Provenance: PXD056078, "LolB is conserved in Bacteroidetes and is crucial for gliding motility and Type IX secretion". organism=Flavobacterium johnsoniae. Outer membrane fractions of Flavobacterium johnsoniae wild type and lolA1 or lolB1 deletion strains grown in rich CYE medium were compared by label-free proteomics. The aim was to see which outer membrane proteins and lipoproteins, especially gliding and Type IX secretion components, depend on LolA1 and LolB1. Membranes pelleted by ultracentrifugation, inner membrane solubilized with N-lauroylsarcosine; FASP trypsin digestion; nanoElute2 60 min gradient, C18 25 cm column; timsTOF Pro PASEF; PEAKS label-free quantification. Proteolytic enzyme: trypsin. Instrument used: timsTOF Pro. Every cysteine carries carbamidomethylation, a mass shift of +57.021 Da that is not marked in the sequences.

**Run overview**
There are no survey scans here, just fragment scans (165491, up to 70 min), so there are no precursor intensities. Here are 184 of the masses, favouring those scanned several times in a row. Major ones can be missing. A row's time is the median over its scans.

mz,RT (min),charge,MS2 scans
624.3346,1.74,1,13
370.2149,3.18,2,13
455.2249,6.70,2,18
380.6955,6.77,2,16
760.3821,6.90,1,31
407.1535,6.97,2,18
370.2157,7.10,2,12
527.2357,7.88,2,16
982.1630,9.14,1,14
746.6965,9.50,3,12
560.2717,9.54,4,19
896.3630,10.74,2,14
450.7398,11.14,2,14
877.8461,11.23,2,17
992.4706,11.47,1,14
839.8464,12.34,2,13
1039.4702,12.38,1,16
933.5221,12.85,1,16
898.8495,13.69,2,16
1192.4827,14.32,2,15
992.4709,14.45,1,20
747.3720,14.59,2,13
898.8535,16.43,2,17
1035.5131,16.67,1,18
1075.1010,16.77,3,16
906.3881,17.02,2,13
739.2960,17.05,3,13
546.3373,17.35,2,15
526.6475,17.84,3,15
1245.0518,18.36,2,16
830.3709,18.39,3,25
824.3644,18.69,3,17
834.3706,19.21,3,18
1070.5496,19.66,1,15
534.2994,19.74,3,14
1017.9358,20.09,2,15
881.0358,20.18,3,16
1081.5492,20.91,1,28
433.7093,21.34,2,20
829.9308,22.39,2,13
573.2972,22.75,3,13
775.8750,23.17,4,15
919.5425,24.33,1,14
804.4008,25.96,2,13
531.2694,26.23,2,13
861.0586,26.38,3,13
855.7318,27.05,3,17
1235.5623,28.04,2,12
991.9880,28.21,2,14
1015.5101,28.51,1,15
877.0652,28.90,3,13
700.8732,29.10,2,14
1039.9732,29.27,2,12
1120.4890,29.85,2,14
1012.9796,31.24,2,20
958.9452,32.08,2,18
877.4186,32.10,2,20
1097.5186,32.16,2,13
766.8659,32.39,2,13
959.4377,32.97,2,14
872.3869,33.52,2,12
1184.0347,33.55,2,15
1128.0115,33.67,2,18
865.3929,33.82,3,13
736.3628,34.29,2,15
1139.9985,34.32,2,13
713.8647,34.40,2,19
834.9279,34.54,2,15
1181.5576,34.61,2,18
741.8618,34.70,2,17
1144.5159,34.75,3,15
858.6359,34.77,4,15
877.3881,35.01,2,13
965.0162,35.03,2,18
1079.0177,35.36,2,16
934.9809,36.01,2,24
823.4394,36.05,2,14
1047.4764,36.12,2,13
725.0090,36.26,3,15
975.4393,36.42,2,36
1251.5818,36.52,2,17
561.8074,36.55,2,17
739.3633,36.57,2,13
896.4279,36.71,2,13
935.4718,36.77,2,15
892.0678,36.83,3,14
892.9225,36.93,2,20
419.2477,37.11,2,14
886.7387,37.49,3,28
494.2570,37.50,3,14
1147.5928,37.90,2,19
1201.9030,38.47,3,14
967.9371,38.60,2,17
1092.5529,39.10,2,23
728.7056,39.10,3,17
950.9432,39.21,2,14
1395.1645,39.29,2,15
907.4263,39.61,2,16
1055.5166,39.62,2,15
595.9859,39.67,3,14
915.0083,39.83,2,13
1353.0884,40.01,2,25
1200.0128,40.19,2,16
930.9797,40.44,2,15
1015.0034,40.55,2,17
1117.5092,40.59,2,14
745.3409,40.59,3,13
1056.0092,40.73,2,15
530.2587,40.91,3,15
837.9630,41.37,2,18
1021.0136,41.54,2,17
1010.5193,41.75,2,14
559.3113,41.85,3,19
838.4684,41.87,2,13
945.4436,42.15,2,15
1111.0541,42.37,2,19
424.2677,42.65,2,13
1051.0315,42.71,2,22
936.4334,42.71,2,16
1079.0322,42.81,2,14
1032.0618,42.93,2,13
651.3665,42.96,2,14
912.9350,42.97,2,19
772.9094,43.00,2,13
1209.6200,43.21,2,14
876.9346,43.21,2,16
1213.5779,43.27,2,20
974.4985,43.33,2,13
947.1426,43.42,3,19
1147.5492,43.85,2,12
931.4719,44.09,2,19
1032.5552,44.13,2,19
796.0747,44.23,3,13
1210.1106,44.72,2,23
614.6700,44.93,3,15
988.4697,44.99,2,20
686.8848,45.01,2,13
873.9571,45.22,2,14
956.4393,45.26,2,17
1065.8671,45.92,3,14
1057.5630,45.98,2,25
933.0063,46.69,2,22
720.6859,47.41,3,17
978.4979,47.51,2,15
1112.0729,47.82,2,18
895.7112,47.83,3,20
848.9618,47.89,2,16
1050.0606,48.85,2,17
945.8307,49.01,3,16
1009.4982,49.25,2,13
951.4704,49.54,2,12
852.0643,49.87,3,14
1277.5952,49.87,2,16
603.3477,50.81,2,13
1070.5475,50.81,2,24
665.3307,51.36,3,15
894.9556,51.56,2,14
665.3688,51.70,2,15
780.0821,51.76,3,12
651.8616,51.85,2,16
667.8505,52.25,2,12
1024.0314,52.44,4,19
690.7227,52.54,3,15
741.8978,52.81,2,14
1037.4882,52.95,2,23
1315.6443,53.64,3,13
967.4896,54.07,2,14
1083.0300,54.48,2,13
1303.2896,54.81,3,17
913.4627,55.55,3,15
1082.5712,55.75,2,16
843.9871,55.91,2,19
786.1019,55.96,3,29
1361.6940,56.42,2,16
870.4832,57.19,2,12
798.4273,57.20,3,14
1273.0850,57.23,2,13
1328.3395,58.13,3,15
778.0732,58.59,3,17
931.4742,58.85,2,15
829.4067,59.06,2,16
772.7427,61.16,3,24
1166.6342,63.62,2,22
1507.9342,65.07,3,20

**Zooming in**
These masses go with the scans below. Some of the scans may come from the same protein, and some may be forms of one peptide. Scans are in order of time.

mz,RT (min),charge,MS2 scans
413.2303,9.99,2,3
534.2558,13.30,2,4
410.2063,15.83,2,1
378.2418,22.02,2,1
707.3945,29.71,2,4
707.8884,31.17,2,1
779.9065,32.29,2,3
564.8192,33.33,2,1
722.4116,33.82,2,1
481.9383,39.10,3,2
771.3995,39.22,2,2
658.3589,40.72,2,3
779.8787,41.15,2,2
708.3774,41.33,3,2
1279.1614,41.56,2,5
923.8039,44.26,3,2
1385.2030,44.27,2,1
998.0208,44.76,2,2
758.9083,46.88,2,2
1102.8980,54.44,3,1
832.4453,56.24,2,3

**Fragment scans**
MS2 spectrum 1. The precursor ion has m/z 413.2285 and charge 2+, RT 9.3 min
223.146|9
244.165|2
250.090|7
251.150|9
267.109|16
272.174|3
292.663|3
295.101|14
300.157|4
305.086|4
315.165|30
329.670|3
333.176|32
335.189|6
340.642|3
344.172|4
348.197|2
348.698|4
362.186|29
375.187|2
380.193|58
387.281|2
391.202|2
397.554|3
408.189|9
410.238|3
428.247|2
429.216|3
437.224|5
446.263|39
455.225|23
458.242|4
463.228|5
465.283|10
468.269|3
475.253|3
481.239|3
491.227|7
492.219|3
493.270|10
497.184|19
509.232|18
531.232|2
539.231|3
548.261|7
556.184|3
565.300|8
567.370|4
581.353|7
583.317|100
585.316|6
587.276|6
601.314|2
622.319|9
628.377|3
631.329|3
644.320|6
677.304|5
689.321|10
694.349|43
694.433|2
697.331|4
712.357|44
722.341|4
First choice: LEHIEGK
Estimated probability: 99%
Source protein: Acriflavin resistance protein (Fjoh_1268, A5FKH7)
Matched peaks:
- 251.150: internal-HI
- 267.109: internal-EH
- 300.157: internal-IEG
- 315.165: y(3)-H2O
- 333.176: y(3)
- 362.186: b(3)-H2O
- 380.193: b(3)
- 428.247: y(4)-H2O
- 446.263: y(4)
- 465.283: a(4)
- 493.270: b(4)
- 509.232: internal-EHIE
- 565.300: y(5)-H2O
- 583.317: y(5)
- 622.319: b(5)
- 694.349: y(6)-H2O
- 712.357: y(6)

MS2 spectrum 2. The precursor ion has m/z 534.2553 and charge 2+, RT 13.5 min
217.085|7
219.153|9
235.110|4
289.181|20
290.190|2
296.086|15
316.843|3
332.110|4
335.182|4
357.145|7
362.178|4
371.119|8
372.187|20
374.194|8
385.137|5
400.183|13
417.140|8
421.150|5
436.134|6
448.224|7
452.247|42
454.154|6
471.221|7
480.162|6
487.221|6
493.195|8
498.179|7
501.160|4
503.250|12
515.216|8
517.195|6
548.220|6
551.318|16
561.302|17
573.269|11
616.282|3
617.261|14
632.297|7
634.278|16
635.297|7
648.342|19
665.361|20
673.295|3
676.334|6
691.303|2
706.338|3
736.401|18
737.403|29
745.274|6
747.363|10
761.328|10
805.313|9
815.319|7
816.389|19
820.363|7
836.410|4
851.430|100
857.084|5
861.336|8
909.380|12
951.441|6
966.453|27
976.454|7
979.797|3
First choice: TDDANVYAAK
Estimated probability: 99%
Source protein: Acriflavin resistance protein (Fjoh_1268, A5FKH7)
Matched peaks:
- 217.085: b(2)
- 332.110: b(3)
- 385.137: b(4)-H2O
- 400.183: internal-DANV
- 448.224: internal-ANVY
- 452.247: y(4)
- 517.195: b(5)
- 551.318: y(5)
- 648.342: y(6)-NH3
- 665.361: y(6)
- 736.401: y(7)
- 851.430: y(8)
- 966.453: y(9)

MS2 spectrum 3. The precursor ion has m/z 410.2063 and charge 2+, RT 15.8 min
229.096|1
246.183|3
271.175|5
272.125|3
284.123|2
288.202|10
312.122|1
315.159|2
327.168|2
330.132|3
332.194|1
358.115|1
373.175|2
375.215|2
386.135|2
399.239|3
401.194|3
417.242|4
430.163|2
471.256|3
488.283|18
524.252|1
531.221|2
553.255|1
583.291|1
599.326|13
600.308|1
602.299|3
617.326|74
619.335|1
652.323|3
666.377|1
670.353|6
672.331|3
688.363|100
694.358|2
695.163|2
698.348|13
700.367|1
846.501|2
First choice: MAEAELR
Estimated probability: 99%
Source protein: Acriflavin resistance protein (Fjoh_1268, A5FKH7)
Matched peaks:
- 271.175: y(2)-NH3
- 272.125: internal-AEA
- 288.202: y(2)
- 312.122: internal-EAE-H2O
- 330.132: internal-EAE
- 399.239: y(3)-H2O
- 417.242: y(3)
- 471.256: y(4)-NH3
- 488.283: y(4)
- 617.326: y(5)
- 670.353: y(6)-H2O
- 688.363: y(6)

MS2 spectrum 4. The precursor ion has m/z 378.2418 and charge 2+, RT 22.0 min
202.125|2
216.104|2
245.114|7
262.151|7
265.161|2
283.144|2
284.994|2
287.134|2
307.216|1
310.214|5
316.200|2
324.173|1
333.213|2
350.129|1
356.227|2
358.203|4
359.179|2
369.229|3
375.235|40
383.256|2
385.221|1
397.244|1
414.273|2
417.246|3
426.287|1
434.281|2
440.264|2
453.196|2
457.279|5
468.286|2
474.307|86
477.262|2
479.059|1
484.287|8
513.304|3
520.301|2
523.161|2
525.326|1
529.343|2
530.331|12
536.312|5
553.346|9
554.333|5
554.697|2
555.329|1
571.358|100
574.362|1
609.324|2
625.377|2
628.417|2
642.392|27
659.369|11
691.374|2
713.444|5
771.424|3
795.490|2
First choice: IAPVLSR
Estimated probability: 99%
Source protein: Acriflavin resistance protein (Fjoh_1268, A5FKH7)
Matched peaks:
- 262.151: y(2)
- 310.214: internal-PVL
- 358.203: y(3)-NH3
- 375.235: y(3)
- 397.244: internal-PVLS
- 457.279: y(4)-NH3
- 474.307: y(4)
- 553.346: y(5)-H2O
- 554.333: y(5)-NH3
- 571.358: y(5)
- 642.392: y(6)

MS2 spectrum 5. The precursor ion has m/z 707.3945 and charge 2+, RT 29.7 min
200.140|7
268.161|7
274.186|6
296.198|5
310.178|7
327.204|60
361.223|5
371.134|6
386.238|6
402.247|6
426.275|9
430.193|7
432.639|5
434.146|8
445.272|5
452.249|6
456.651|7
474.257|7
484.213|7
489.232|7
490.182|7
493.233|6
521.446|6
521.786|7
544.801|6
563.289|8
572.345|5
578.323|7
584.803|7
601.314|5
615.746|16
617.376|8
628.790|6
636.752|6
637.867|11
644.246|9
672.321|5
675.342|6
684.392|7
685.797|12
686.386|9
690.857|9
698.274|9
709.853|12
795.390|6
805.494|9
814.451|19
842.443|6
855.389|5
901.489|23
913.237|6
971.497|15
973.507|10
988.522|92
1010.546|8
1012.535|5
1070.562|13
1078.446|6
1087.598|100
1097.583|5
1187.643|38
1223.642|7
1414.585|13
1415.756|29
First choice: NLVVSSQNGIQVR
Estimated probability: 99%
Source protein: Acriflavin resistance protein (Fjoh_1268, A5FKH7)
Matched peaks:
- 200.140: a(2)
- 274.186: y(2)
- 310.178: b(3)-NH3
- 327.204: b(3)
- 402.247: y(3)
- 426.275: b(4)
- 572.345: y(5)
- 686.386: y(6)
- 814.451: y(7)
- 842.443: b(8)
- 901.489: y(8)
- 971.497: y(9)-NH3
- 988.522: y(9)
- 1012.535: b(10)
- 1070.562: y(10)-NH3
- 1087.598: y(10)

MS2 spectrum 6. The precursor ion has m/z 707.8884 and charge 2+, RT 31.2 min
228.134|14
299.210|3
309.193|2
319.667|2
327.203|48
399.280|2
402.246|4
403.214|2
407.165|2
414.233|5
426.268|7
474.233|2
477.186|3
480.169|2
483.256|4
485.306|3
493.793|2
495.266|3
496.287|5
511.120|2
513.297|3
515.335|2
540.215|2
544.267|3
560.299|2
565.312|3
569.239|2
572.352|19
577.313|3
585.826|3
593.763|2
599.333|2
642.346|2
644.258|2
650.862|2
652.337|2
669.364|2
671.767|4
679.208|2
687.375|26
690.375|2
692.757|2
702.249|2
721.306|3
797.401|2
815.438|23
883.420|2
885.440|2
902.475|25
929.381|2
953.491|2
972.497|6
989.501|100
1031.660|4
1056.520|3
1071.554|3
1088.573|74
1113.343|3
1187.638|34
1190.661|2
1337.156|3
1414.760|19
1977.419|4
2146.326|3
Compared with scan 5, this peptide measures about 0.99 Da heavier. The peaks in common include scan 5's b(3), b(4), y(3) and y(5). Moved by the same mass: that scan's y(6) to 687.375, y(7) to 815.438, y(8) to 902.475, y(9) to 989.501, y(10) to 1088.573.
First choice: NLVVSSQN(deam)GIQVR
Estimated probability: 99%
Source protein: Acriflavin resistance protein (Fjoh_1268, A5FKH7)
Matched peaks:
- 228.134: b(2)
- 299.210: a(3)
- 309.193: b(3)-H2O
- 327.203: b(3)
- 402.246: y(3)
- 426.268: b(4)
- 485.306: a(5)
- 513.297: b(5)
- 515.335: y(4)
- 572.352: y(5)
- 642.346: y(12)-NH3^2+
- 650.862: y(12)^2+
- 687.375: y(6)
- 815.438: y(7)
- 883.420: b(9)-NH3
- 885.440: y(8)-NH3
- 902.475: y(8)
- 989.501: y(9)
- 1071.554: y(10)-NH3
- 1088.573: y(10)
- 1187.638: y(11)
- 1414.760: p

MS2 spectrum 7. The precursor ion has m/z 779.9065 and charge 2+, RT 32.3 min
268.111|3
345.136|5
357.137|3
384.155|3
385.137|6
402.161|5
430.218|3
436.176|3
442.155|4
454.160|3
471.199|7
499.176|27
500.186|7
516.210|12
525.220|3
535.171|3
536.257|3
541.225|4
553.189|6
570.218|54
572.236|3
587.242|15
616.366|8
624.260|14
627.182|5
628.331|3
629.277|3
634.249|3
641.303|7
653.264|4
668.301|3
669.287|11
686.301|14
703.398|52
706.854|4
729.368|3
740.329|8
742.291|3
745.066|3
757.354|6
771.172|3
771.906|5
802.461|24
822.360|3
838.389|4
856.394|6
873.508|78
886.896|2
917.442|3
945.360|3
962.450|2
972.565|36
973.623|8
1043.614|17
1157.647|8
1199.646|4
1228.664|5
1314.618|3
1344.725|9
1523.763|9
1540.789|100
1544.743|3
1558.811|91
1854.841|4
First choice: QSDANAVAVSEQLVK
Estimated probability: 99%
Source protein: Acriflavin resistance protein (Fjoh_1268, A5FKH7)
Matched peaks:
- 384.155: b(4)-H2O
- 385.137: b(4)-NH3
- 402.161: b(4)
- 499.176: b(5)-NH3
- 516.210: b(5)
- 570.218: b(6)-NH3
- 587.242: b(6)
- 616.366: y(5)
- 668.301: b(7)-H2O
- 669.287: b(7)-NH3
- 686.301: b(7)
- 703.398: y(6)
- 740.329: b(8)-NH3
- 757.354: b(8)
- 802.461: y(7)
- 838.389: b(9)-H2O
- 873.508: y(8)
- 972.565: y(9)
- 1043.614: y(10)
- 1157.647: y(11)
- 1558.811: p

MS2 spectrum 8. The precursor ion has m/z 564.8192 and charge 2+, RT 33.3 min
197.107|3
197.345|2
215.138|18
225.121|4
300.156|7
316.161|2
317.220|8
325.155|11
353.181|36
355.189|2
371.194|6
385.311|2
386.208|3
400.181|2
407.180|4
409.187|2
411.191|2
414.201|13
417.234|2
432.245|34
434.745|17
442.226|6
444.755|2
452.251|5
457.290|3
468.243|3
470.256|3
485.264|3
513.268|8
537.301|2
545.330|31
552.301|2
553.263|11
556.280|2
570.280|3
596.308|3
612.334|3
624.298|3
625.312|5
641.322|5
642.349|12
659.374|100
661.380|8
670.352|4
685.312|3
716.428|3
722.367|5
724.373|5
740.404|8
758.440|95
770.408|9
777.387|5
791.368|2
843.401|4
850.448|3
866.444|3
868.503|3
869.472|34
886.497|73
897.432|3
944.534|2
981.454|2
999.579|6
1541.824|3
First choice: EIQVNLDAVK
Estimated probability: 99%
Source protein: Acriflavin resistance protein (Fjoh_1268, A5FKH7)
Matched peaks:
- 215.138: a(2)
- 225.121: b(2)-H2O
- 300.156: internal-LDA
- 317.220: y(3)
- 353.181: b(3)-H2O
- 371.194: b(3)
- 414.201: internal-NLDA
- 432.245: y(4)
- 434.745: y(8)-H2O^2+
- 442.226: internal-VNLD
- 452.251: b(4)-H2O
- 470.256: b(4)
- 545.330: y(5)
- 642.349: y(6)-NH3
- 659.374: y(6)
- 758.440: y(7)
- 868.503: y(8)-H2O
- 869.472: y(8)-NH3
- 886.497: y(8)
- 999.579: y(9)

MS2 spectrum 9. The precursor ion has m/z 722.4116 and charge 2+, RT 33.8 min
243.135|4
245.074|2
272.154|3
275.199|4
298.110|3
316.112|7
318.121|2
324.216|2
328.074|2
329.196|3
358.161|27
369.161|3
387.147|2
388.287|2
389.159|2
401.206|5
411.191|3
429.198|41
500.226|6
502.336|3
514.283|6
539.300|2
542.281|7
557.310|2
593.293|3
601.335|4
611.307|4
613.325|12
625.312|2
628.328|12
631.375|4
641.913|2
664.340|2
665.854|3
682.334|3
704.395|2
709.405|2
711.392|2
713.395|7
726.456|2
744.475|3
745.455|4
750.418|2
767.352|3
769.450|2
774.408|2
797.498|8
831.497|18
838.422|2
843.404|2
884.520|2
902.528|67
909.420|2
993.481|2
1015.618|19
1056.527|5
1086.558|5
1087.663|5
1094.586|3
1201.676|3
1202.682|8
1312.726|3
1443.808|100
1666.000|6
First choice: IEDAIASLENIKK
Estimated probability: 99%
Source protein: Acriflavin resistance protein (Fjoh_1268, A5FKH7)
Matched peaks:
- 243.135: b(2)
- 316.112: internal-EDA
- 358.161: b(3)
- 388.287: y(3)
- 401.206: a(4)
- 411.191: b(4)-H2O
- 429.198: b(4)
- 502.336: y(4)
- 542.281: b(5)
- 601.335: y(11)^2+
- 613.325: b(6)
- 631.375: y(5)
- 665.854: y(12)^2+
- 682.334: b(7)-H2O
- 713.395: p-H2O^2+
- 726.456: y(6)-H2O
- 744.475: y(6)
- 831.497: y(7)
- 884.520: y(8)-H2O
- 902.528: y(8)
- 1015.618: y(9)
- 1056.527: b(10)
- 1201.676: y(11)
- 1312.726: y(12)-H2O
- 1443.808: p

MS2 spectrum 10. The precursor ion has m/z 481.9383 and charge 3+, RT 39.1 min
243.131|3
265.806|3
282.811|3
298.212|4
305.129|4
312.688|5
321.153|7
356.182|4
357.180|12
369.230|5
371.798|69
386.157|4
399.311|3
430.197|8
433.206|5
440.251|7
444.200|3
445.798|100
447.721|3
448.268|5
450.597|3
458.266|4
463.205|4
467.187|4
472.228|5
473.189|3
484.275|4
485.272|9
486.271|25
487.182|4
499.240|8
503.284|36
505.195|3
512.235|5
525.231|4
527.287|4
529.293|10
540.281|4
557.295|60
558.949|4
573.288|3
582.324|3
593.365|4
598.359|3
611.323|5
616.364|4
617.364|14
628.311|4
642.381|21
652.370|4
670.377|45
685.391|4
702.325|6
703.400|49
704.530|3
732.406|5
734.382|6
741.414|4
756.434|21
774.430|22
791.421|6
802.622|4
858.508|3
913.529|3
First choice: KIEDAIASLENIK
Estimated probability: 90%
Source protein: Acriflavin resistance protein (Fjoh_1268, A5FKH7)
Matched peaks:
- 357.180: internal-LEN
- 485.272: y(4)-H2O
- 503.284: y(4)
- 527.287: b(10)-NH3^2+
- 557.295: b(5)
- 598.359: y(5)-H2O
- 616.364: y(5)
- 642.381: a(6)
- 652.370: b(6)-H2O
- 670.377: b(6)
- 685.391: y(6)-H2O
- 703.400: y(6)
- 741.414: b(7)
- 756.434: y(7)-H2O
- 774.430: y(7)

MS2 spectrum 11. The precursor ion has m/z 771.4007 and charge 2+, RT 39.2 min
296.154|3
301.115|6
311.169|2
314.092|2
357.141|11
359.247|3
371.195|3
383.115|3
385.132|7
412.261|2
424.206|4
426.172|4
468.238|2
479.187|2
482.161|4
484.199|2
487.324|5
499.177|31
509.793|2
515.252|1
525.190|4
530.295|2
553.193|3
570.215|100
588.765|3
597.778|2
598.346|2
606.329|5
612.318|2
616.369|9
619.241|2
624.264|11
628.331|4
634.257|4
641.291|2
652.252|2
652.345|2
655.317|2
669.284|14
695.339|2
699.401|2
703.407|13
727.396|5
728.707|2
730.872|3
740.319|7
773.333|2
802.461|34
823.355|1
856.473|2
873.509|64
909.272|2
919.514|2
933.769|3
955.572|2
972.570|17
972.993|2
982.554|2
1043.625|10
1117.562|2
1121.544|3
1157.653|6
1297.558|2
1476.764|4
Compared with scan 7, this peptide measures about 17.01 Da lighter. Shared peaks include scan 7's y(5), y(6), y(7), y(8), y(9), y(10) and y(11). Shifted by that mass: scan 7's b(7) to 669.284.
First choice: (pyro)-QSDANAVAVSEQLVK
Estimated probability: 99%
Source protein: Acriflavin resistance protein (Fjoh_1268, A5FKH7)
Matched peaks:
- 301.115: internal-DAN
- 314.092: b(3)
- 357.141: a(4)
- 371.195: internal-EQL
- 385.132: b(4)
- 482.161: b(5)-NH3
- 487.324: y(4)
- 499.177: b(5)
- 553.193: b(6)-NH3
- 570.215: b(6)
- 598.346: y(5)-H2O
- 606.329: y(12)-NH3^2+
- 616.369: y(5)
- 641.291: a(7)
- 652.252: b(7)-NH3
- 669.284: b(7)
- 703.407: y(6)
- 740.319: b(8)
- 802.461: y(7)
- 856.473: y(8)-NH3
- 873.509: y(8)
- 972.570: y(9)
- 1043.625: y(10)
- 1157.653: y(11)

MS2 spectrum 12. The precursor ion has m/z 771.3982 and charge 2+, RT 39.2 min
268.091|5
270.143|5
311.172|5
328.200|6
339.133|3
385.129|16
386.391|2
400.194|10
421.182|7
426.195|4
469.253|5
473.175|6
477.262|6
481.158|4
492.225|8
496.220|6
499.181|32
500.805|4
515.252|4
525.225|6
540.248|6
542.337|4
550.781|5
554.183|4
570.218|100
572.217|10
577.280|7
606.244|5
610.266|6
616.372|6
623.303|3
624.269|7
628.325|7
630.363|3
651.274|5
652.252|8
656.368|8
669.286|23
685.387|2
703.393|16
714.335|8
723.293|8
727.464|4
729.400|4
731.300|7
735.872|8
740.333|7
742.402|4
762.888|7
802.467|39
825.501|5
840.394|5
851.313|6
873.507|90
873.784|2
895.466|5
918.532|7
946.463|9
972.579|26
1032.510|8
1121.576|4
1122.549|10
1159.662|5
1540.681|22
The same precursor as scan 11 and at about the same time. Recurring here: that scan's b(6), b(7), b(8), y(5), y(6), y(7), y(8) and y(9).
First choice: (pyro)-QSDANAVAVSEQLVK
Estimated probability: 99%
Source protein: Acriflavin resistance protein (Fjoh_1268, A5FKH7)
Matched peaks:
- 385.129: b(4)
- 499.181: b(5)
- 570.218: b(6)
- 616.372: y(5)
- 651.274: b(7)-H2O
- 652.252: b(7)-NH3
- 669.286: b(7)
- 685.387: y(6)-H2O
- 703.393: y(6)
- 723.293: b(8)-NH3
- 740.333: b(8)
- 762.888: p-NH3^2+
- 802.467: y(7)
- 873.507: y(8)
- 972.579: y(9)

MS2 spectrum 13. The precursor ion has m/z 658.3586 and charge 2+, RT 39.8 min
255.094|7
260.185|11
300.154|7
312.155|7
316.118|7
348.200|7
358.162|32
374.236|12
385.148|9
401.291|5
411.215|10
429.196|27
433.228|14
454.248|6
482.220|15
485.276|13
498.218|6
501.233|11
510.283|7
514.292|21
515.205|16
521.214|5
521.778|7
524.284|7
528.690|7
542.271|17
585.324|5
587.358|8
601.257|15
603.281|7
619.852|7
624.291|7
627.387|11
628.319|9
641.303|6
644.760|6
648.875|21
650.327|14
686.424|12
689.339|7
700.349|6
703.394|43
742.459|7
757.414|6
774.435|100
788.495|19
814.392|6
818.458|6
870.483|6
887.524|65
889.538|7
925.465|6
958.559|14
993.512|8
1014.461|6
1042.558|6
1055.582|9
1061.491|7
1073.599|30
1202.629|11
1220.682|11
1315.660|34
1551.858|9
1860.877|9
Compared with scan 10, this peptide measures about 128.09 Da lighter. Shared peaks include that scan's y(6) and y(7). Shifted by that mass: scan 10's b(5) to 429.196 (b(4) here).
First choice: IEDAIASLENIK
Estimated probability: 99%
Source protein: Acriflavin resistance protein (Fjoh_1268, A5FKH7)
Matched peaks:
- 300.154: internal-DAI
- 358.162: b(3)
- 374.236: y(3)
- 429.196: b(4)
- 485.276: y(4)-H2O
- 700.349: b(7)
- 703.394: y(6)
- 757.414: y(7)-NH3
- 774.435: y(7)
- 870.483: y(8)-NH3
- 887.524: y(8)
- 958.559: y(9)
- 1055.582: y(10)-H2O
- 1073.599: y(10)
- 1202.629: y(11)

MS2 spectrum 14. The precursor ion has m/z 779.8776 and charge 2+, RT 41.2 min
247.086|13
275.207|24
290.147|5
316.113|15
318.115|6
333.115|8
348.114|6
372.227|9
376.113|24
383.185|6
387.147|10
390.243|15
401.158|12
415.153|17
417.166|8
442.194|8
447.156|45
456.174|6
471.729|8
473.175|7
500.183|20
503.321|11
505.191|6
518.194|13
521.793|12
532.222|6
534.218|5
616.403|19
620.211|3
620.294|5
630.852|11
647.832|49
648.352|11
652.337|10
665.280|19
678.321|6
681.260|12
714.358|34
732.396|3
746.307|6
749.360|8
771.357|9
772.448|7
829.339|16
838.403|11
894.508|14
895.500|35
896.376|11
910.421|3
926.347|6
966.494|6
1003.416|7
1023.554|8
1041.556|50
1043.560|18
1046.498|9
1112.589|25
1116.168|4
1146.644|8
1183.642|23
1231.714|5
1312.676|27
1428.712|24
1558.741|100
First choice: MDEAAFYDLIDKK
Estimated probability: 99%
Source protein: Acriflavin resistance protein (Fjoh_1268, A5FKH7)
Matched peaks:
- 275.207: y(2)
- 316.113: internal-DEA
- 372.227: y(3)-H2O
- 376.113: b(3)
- 447.156: b(4)
- 500.183: b(5)-H2O
- 503.321: y(4)
- 518.194: b(5)
- 616.403: y(5)
- 647.832: y(11)-H2O^2+
- 714.358: y(12)^2+
- 771.357: p-NH3^2+
- 894.508: y(7)
- 1023.554: y(8)-H2O
- 1041.556: y(8)
- 1112.589: y(9)
- 1183.642: y(10)
- 1312.676: y(11)
- 1558.741: p

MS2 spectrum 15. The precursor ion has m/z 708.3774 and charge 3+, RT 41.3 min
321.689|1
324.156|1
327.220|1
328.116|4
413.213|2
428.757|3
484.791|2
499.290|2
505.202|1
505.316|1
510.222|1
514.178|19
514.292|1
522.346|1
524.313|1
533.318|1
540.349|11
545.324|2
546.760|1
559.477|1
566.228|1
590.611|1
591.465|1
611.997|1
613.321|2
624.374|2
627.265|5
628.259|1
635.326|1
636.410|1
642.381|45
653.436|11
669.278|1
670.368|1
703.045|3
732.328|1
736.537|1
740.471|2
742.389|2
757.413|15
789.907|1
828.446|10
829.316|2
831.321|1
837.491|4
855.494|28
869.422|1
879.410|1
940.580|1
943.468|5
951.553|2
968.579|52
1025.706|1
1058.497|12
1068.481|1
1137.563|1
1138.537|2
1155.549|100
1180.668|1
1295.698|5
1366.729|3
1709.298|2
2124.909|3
First choice: KINAILSDLPDDADPPSLTK
Estimated probability: 99%
Source protein: Acriflavin resistance protein (Fjoh_1268, A5FKH7)
Matched peaks:
- 321.689: y(6)^2+
- 327.220: b(6)^2+
- 328.116: internal-PDD
- 484.791: b(9)^2+
- 514.178: internal-PDDAD
- 522.346: b(5)-H2O
- 524.313: b(10)-H2O^2+
- 533.318: b(10)^2+
- 540.349: b(5)
- 545.324: y(5)
- 624.374: y(6)-H2O
- 636.410: b(6)-NH3
- 642.381: y(6)
- 653.436: b(6)
- 740.471: b(7)
- 757.413: y(7)
- 789.907: b(15)^2+
- 828.446: y(8)
- 837.491: b(8)-H2O
- 855.494: b(8)
- 940.580: a(9)
- 943.468: y(9)
- 951.553: b(9)-NH3
- 968.579: b(9)
- 1058.497: y(10)
- 1138.537: y(11)-NH3
- 1155.549: y(11)
- 1180.668: b(11)
- 1295.698: b(12)
- 1366.729: b(13)

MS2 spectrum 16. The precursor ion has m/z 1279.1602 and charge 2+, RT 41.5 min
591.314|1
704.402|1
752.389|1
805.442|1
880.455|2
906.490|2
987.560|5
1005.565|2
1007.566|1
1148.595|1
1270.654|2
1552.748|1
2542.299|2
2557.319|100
First choice: YVLSQITTVGQTSEGLGAAQATAYK
Estimated probability: 90%
Source protein: Acriflavin resistance protein (Fjoh_1268, A5FKH7)
Matched peaks:
- 591.314: b(5)
- 704.402: b(6)
- 752.389: y(7)
- 805.442: b(7)
- 880.455: y(9)
- 906.490: b(8)
- 987.560: b(9)-H2O
- 1005.565: b(9)
- 1270.654: p-NH3^2+
- 1552.748: y(16)
- 2557.319: p

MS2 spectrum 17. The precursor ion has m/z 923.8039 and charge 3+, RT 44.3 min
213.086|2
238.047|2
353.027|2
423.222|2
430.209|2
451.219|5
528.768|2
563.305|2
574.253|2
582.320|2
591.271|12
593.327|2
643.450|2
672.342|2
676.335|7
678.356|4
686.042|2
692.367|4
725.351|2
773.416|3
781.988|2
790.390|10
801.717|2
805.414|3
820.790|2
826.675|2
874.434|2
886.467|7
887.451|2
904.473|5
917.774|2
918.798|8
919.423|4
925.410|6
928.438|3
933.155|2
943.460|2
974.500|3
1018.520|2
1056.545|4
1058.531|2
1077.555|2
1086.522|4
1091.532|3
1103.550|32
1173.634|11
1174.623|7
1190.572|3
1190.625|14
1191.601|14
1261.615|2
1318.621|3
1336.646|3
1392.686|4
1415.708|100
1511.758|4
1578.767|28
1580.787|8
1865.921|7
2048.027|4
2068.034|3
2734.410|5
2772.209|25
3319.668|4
First choice: FETNVITVSTVYPGASPSEVENTVTK
Estimated probability: 90%
Source protein: Acriflavin resistance protein (Fjoh_1268, A5FKH7)
Matched peaks:
- 451.219: internal-STVY
- 574.253: b(5)-NH3
- 591.271: b(5)
- 773.416: y(7)-NH3
- 805.414: b(7)
- 886.467: b(8)-H2O
- 887.451: b(8)-NH3
- 904.473: b(8)
- 974.500: b(9)-NH3
- 1086.522: y(10)-NH3
- 1103.550: y(10)
- 1173.634: b(11)-H2O
- 1190.572: y(11)
- 1261.615: y(12)
- 1415.708: y(14)
- 1578.767: y(15)
- 1865.921: y(18)
- 2048.027: y(20)-H2O

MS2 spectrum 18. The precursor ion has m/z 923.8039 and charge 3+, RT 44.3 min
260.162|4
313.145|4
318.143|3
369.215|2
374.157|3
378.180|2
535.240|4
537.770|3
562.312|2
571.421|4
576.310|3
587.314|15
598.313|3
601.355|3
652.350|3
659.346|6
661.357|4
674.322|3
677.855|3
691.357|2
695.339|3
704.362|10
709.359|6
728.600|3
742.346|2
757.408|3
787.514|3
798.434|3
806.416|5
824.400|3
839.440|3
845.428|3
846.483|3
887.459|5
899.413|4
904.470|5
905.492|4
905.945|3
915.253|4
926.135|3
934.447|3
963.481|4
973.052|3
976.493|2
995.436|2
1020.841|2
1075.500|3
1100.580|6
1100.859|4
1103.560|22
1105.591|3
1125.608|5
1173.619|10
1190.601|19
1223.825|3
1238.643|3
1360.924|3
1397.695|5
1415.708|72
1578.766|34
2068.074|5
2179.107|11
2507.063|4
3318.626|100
The same precursor as scan 17 and at about the same time. The peaks in common include that scan's b(8), y(10), y(14) and y(15).
First choice: FETNVITVSTVYPGASPSEVENTVTK
Estimated probability: 90%
Source protein: Acriflavin resistance protein (Fjoh_1268, A5FKH7)
Matched peaks:
- 318.143: internal-YPG
- 562.312: y(5)
- 691.357: y(6)
- 704.362: b(6)
- 887.459: b(8)-NH3
- 904.470: b(8)
- 1103.560: y(10)
- 1173.619: b(11)-H2O
- 1190.601: y(11)
- 1238.643: y(24)-NH3^2+
- 1397.695: y(14)-H2O
- 1415.708: y(14)
- 1578.766: y(15)
- 2179.107: y(21)

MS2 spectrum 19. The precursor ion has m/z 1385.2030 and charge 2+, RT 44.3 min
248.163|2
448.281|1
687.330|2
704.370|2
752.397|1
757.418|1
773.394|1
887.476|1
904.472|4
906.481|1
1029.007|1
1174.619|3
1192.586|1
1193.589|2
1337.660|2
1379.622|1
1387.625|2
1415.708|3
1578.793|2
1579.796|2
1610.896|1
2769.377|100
Same neutral mass as scan 17, at another charge and at about the same time. The peaks in common include that scan's b(8), y(14) and y(15).
First choice: FETNVITVSTVYPGASPSEVENTVTK
Estimated probability: 90%
Source protein: Acriflavin resistance protein (Fjoh_1268, A5FKH7)
Matched peaks:
- 248.163: y(2)
- 448.281: y(4)
- 687.330: b(6)-NH3
- 704.370: b(6)
- 773.394: y(7)-NH3
- 887.476: b(8)-NH3
- 904.472: b(8)
- 1174.619: b(11)-NH3
- 1337.660: b(12)-NH3
- 1415.708: y(14)
- 1578.793: y(15)
- 1579.796: b(15)

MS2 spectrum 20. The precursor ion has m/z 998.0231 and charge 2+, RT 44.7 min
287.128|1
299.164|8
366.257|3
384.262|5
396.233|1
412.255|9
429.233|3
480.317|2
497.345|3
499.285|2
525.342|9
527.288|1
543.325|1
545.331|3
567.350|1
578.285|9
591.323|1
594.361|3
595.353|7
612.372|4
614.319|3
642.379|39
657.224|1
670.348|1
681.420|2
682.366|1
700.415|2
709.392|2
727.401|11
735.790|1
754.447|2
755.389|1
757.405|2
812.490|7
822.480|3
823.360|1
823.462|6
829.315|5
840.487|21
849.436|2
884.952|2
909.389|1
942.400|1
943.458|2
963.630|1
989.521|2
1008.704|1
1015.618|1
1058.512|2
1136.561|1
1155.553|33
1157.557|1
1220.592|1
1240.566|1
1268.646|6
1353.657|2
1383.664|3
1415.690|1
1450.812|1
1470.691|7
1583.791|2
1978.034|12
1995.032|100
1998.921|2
Relative to scan 15, this peptide measures about 128.08 Da lighter. The peaks in common include that scan's y(5), y(6), y(7), y(9), y(10) and y(11). Moved by the same mass: scan 15's b(8) to 727.401 (b(7) here), b(9) to 840.487 (b(8) here).
First choice: INAILSDLPDDADPPSLTK
Estimated probability: 99%
Source protein: Acriflavin resistance protein (Fjoh_1268, A5FKH7)
Matched peaks:
- 384.262: a(4)
- 412.255: b(4)
- 429.233: internal-ILSD
- 497.345: a(5)
- 525.342: b(5)
- 545.331: y(5)
- 578.285: y(11)^2+
- 594.361: b(6)-H2O
- 595.353: b(6)-NH3
- 612.372: b(6)
- 642.379: y(6)
- 709.392: b(7)-H2O
- 727.401: b(7)
- 757.405: y(7)
- 812.490: a(8)
- 822.480: b(8)-H2O
- 823.462: b(8)-NH3
- 840.487: b(8)
- 943.458: y(9)
- 989.521: p-NH3^2+
- 1058.512: y(10)
- 1155.553: y(11)
- 1220.592: b(12)-H2O
- 1268.646: y(12)
- 1353.657: b(13)
- 1383.664: y(13)
- 1470.691: y(14)
- 1583.791: y(15)
- 1995.032: p

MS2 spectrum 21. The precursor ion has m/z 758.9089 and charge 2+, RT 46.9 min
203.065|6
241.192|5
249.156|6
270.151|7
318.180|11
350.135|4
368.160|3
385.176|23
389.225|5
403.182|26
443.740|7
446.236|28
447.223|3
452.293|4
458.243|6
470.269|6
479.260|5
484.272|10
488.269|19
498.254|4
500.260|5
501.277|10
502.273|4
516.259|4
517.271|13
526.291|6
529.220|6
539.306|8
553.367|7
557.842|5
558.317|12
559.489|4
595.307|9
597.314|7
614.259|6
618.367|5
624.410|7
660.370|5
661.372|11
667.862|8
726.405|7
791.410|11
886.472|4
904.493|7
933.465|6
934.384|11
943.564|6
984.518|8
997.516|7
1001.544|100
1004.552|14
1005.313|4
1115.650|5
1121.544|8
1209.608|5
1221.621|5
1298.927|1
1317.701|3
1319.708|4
First choice: SLSDLPIMTLGANGK
Estimated probability: 99%
Source protein: Acriflavin resistance protein (Fjoh_1268, A5FKH7)
Matched peaks:
- 203.065: internal-SD
- 318.180: y(3)
- 385.176: b(4)-H2O
- 403.182: b(4)
- 443.740: y(9)-H2O^2+
- 446.236: y(5)
- 498.254: b(5)-H2O
- 501.277: y(10)^2+
- 595.307: b(6)-H2O
- 660.370: y(7)
- 726.405: b(7)
- 791.410: y(8)
- 904.493: y(9)
- 984.518: y(10)-NH3
- 1001.544: y(10)

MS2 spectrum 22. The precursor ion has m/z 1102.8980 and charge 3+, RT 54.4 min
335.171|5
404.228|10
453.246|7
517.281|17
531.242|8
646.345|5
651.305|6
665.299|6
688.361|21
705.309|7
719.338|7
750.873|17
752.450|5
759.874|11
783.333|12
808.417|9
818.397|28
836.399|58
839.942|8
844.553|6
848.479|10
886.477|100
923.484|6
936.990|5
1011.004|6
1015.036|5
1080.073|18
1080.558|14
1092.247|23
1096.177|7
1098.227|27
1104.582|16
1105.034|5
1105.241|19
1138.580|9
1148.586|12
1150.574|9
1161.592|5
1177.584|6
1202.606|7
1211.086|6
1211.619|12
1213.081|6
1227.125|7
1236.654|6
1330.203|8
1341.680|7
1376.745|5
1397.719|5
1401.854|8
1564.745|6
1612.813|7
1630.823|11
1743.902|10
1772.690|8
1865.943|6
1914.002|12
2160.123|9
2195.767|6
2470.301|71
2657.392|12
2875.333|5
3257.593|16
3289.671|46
First choice: MQGYGLSVPQVQQTILTSNLDFPTGNIQTR
Estimated probability: 90%
Source protein: Acriflavin resistance protein (Fjoh_1268, A5FKH7)
Matched peaks:
- 404.228: y(3)
- 453.246: internal-PQVQ
- 517.281: y(9)^2+
- 688.361: y(6)
- 818.397: b(8)-H2O
- 836.399: b(8)
- 886.477: y(8)
- 936.990: y(17)-H2O^2+
- 1148.586: y(10)
- 1227.125: y(22)-H2O^2+
- 1376.745: y(25)-H2O^2+
- 1612.813: b(15)-H2O
- 1630.823: b(15)
- 1743.902: b(16)
- 1914.002: b(18)-H2O
- 2657.392: y(24)

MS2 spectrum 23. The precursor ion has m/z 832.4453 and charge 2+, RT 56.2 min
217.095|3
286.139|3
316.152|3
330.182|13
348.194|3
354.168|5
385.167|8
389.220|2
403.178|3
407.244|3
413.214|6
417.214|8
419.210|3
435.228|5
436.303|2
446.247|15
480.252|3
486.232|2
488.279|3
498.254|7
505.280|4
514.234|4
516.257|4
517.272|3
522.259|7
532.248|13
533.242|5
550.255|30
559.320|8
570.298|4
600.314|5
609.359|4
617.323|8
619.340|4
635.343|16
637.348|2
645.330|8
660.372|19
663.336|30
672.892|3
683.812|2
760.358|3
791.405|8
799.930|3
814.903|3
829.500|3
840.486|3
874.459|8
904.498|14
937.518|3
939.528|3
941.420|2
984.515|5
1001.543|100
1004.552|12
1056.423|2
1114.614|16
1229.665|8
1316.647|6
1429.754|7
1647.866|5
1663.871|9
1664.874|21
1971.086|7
Against scan 21, the neutral mass is about 147.07 Da heavier. Shared peaks include that scan's y(5), y(7), y(8), y(9) and y(10). Moved by the same mass: that scan's b(4) to 550.255 (b(5) here).
First choice: FSLSDLPIMTLGANGK
Estimated probability: 99%
Source protein: Acriflavin resistance protein (Fjoh_1268, A5FKH7)
Matched peaks:
- 217.095: b(2)-H2O
- 316.152: internal-LSD
- 330.182: b(3)-H2O
- 348.194: b(3)
- 389.220: y(4)
- 417.214: b(4)-H2O
- 435.228: b(4)
- 446.247: y(5)
- 522.259: a(5)
- 532.248: b(5)-H2O
- 550.255: b(5)
- 559.320: y(6)
- 635.343: a(6)
- 645.330: b(6)-H2O
- 660.372: y(7)
- 663.336: b(6)
- 791.405: y(8)
- 904.498: y(9)
- 984.515: y(10)-NH3
- 1001.543: y(10)
- 1114.614: y(11)
- 1229.665: y(12)
- 1429.754: y(14)

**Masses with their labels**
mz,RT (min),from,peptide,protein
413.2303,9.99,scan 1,LEHIEGK,Acriflavin resistance protein (A5FKH7)
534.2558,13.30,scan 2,TDDANVYAAK,Acriflavin resistance protein (A5FKH7)
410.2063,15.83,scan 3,MAEAELR,Acriflavin resistance protein (A5FKH7)
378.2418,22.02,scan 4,IAPVLSR,Acriflavin resistance protein (A5FKH7)
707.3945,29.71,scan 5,NLVVSSQNGIQVR,Acriflavin resistance protein (A5FKH7)
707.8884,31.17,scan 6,NLVVSSQN(deam)GIQVR,Acriflavin resistance protein (A5FKH7)
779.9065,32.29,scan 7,QSDANAVAVSEQLVK,Acriflavin resistance protein (A5FKH7)
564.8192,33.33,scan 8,EIQVNLDAVK,Acriflavin resistance protein (A5FKH7)
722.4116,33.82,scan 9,IEDAIASLENIKK,Acriflavin resistance protein (A5FKH7)
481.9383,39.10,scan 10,KIEDAIASLENIK,Acriflavin resistance protein (A5FKH7)
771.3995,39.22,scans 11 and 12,(pyro)-QSDANAVAVSEQLVK,Acriflavin resistance protein (A5FKH7)
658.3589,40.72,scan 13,IEDAIASLENIK,Acriflavin resistance protein (A5FKH7)
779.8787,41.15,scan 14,MDEAAFYDLIDKK,Acriflavin resistance protein (A5FKH7)
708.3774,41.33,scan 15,KINAILSDLPDDADPPSLTK,Acriflavin resistance protein (A5FKH7)
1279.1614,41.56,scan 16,YVLSQITTVGQTSEGLGAAQATAYK,Acriflavin resistance protein (A5FKH7)
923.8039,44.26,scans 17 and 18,FETNVITVSTVYPGASPSEVENTVTK,Acriflavin resistance protein (A5FKH7)
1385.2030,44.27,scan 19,FETNVITVSTVYPGASPSEVENTVTK,Acriflavin resistance protein (A5FKH7)
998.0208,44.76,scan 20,INAILSDLPDDADPPSLTK,Acriflavin resistance protein (A5FKH7)
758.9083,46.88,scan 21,SLSDLPIMTLGANGK,Acriflavin resistance protein (A5FKH7)
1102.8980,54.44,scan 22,MQGYGLSVPQVQQTILTSNLDFPTGNIQTR,Acriflavin resistance protein (A5FKH7)
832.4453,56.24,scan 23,FSLSDLPIMTLGANGK,Acriflavin resistance protein (A5FKH7)

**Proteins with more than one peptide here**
- Scans 1, 2, 3, 4, 5, 6, 7, 8, 9, 10, 11, 12, 13, 14, 15, 16, 17, 18, 19, 20, 21, 22 and 23: 18 peptides of Acriflavin resistance protein (Fjoh_1268, A5FKH7). These scans cover residues 40-79, 111-166, 182-221, 241-253, 286-300, 491-497, 597-621, 635-644 and 692-698 of its 1058 residues.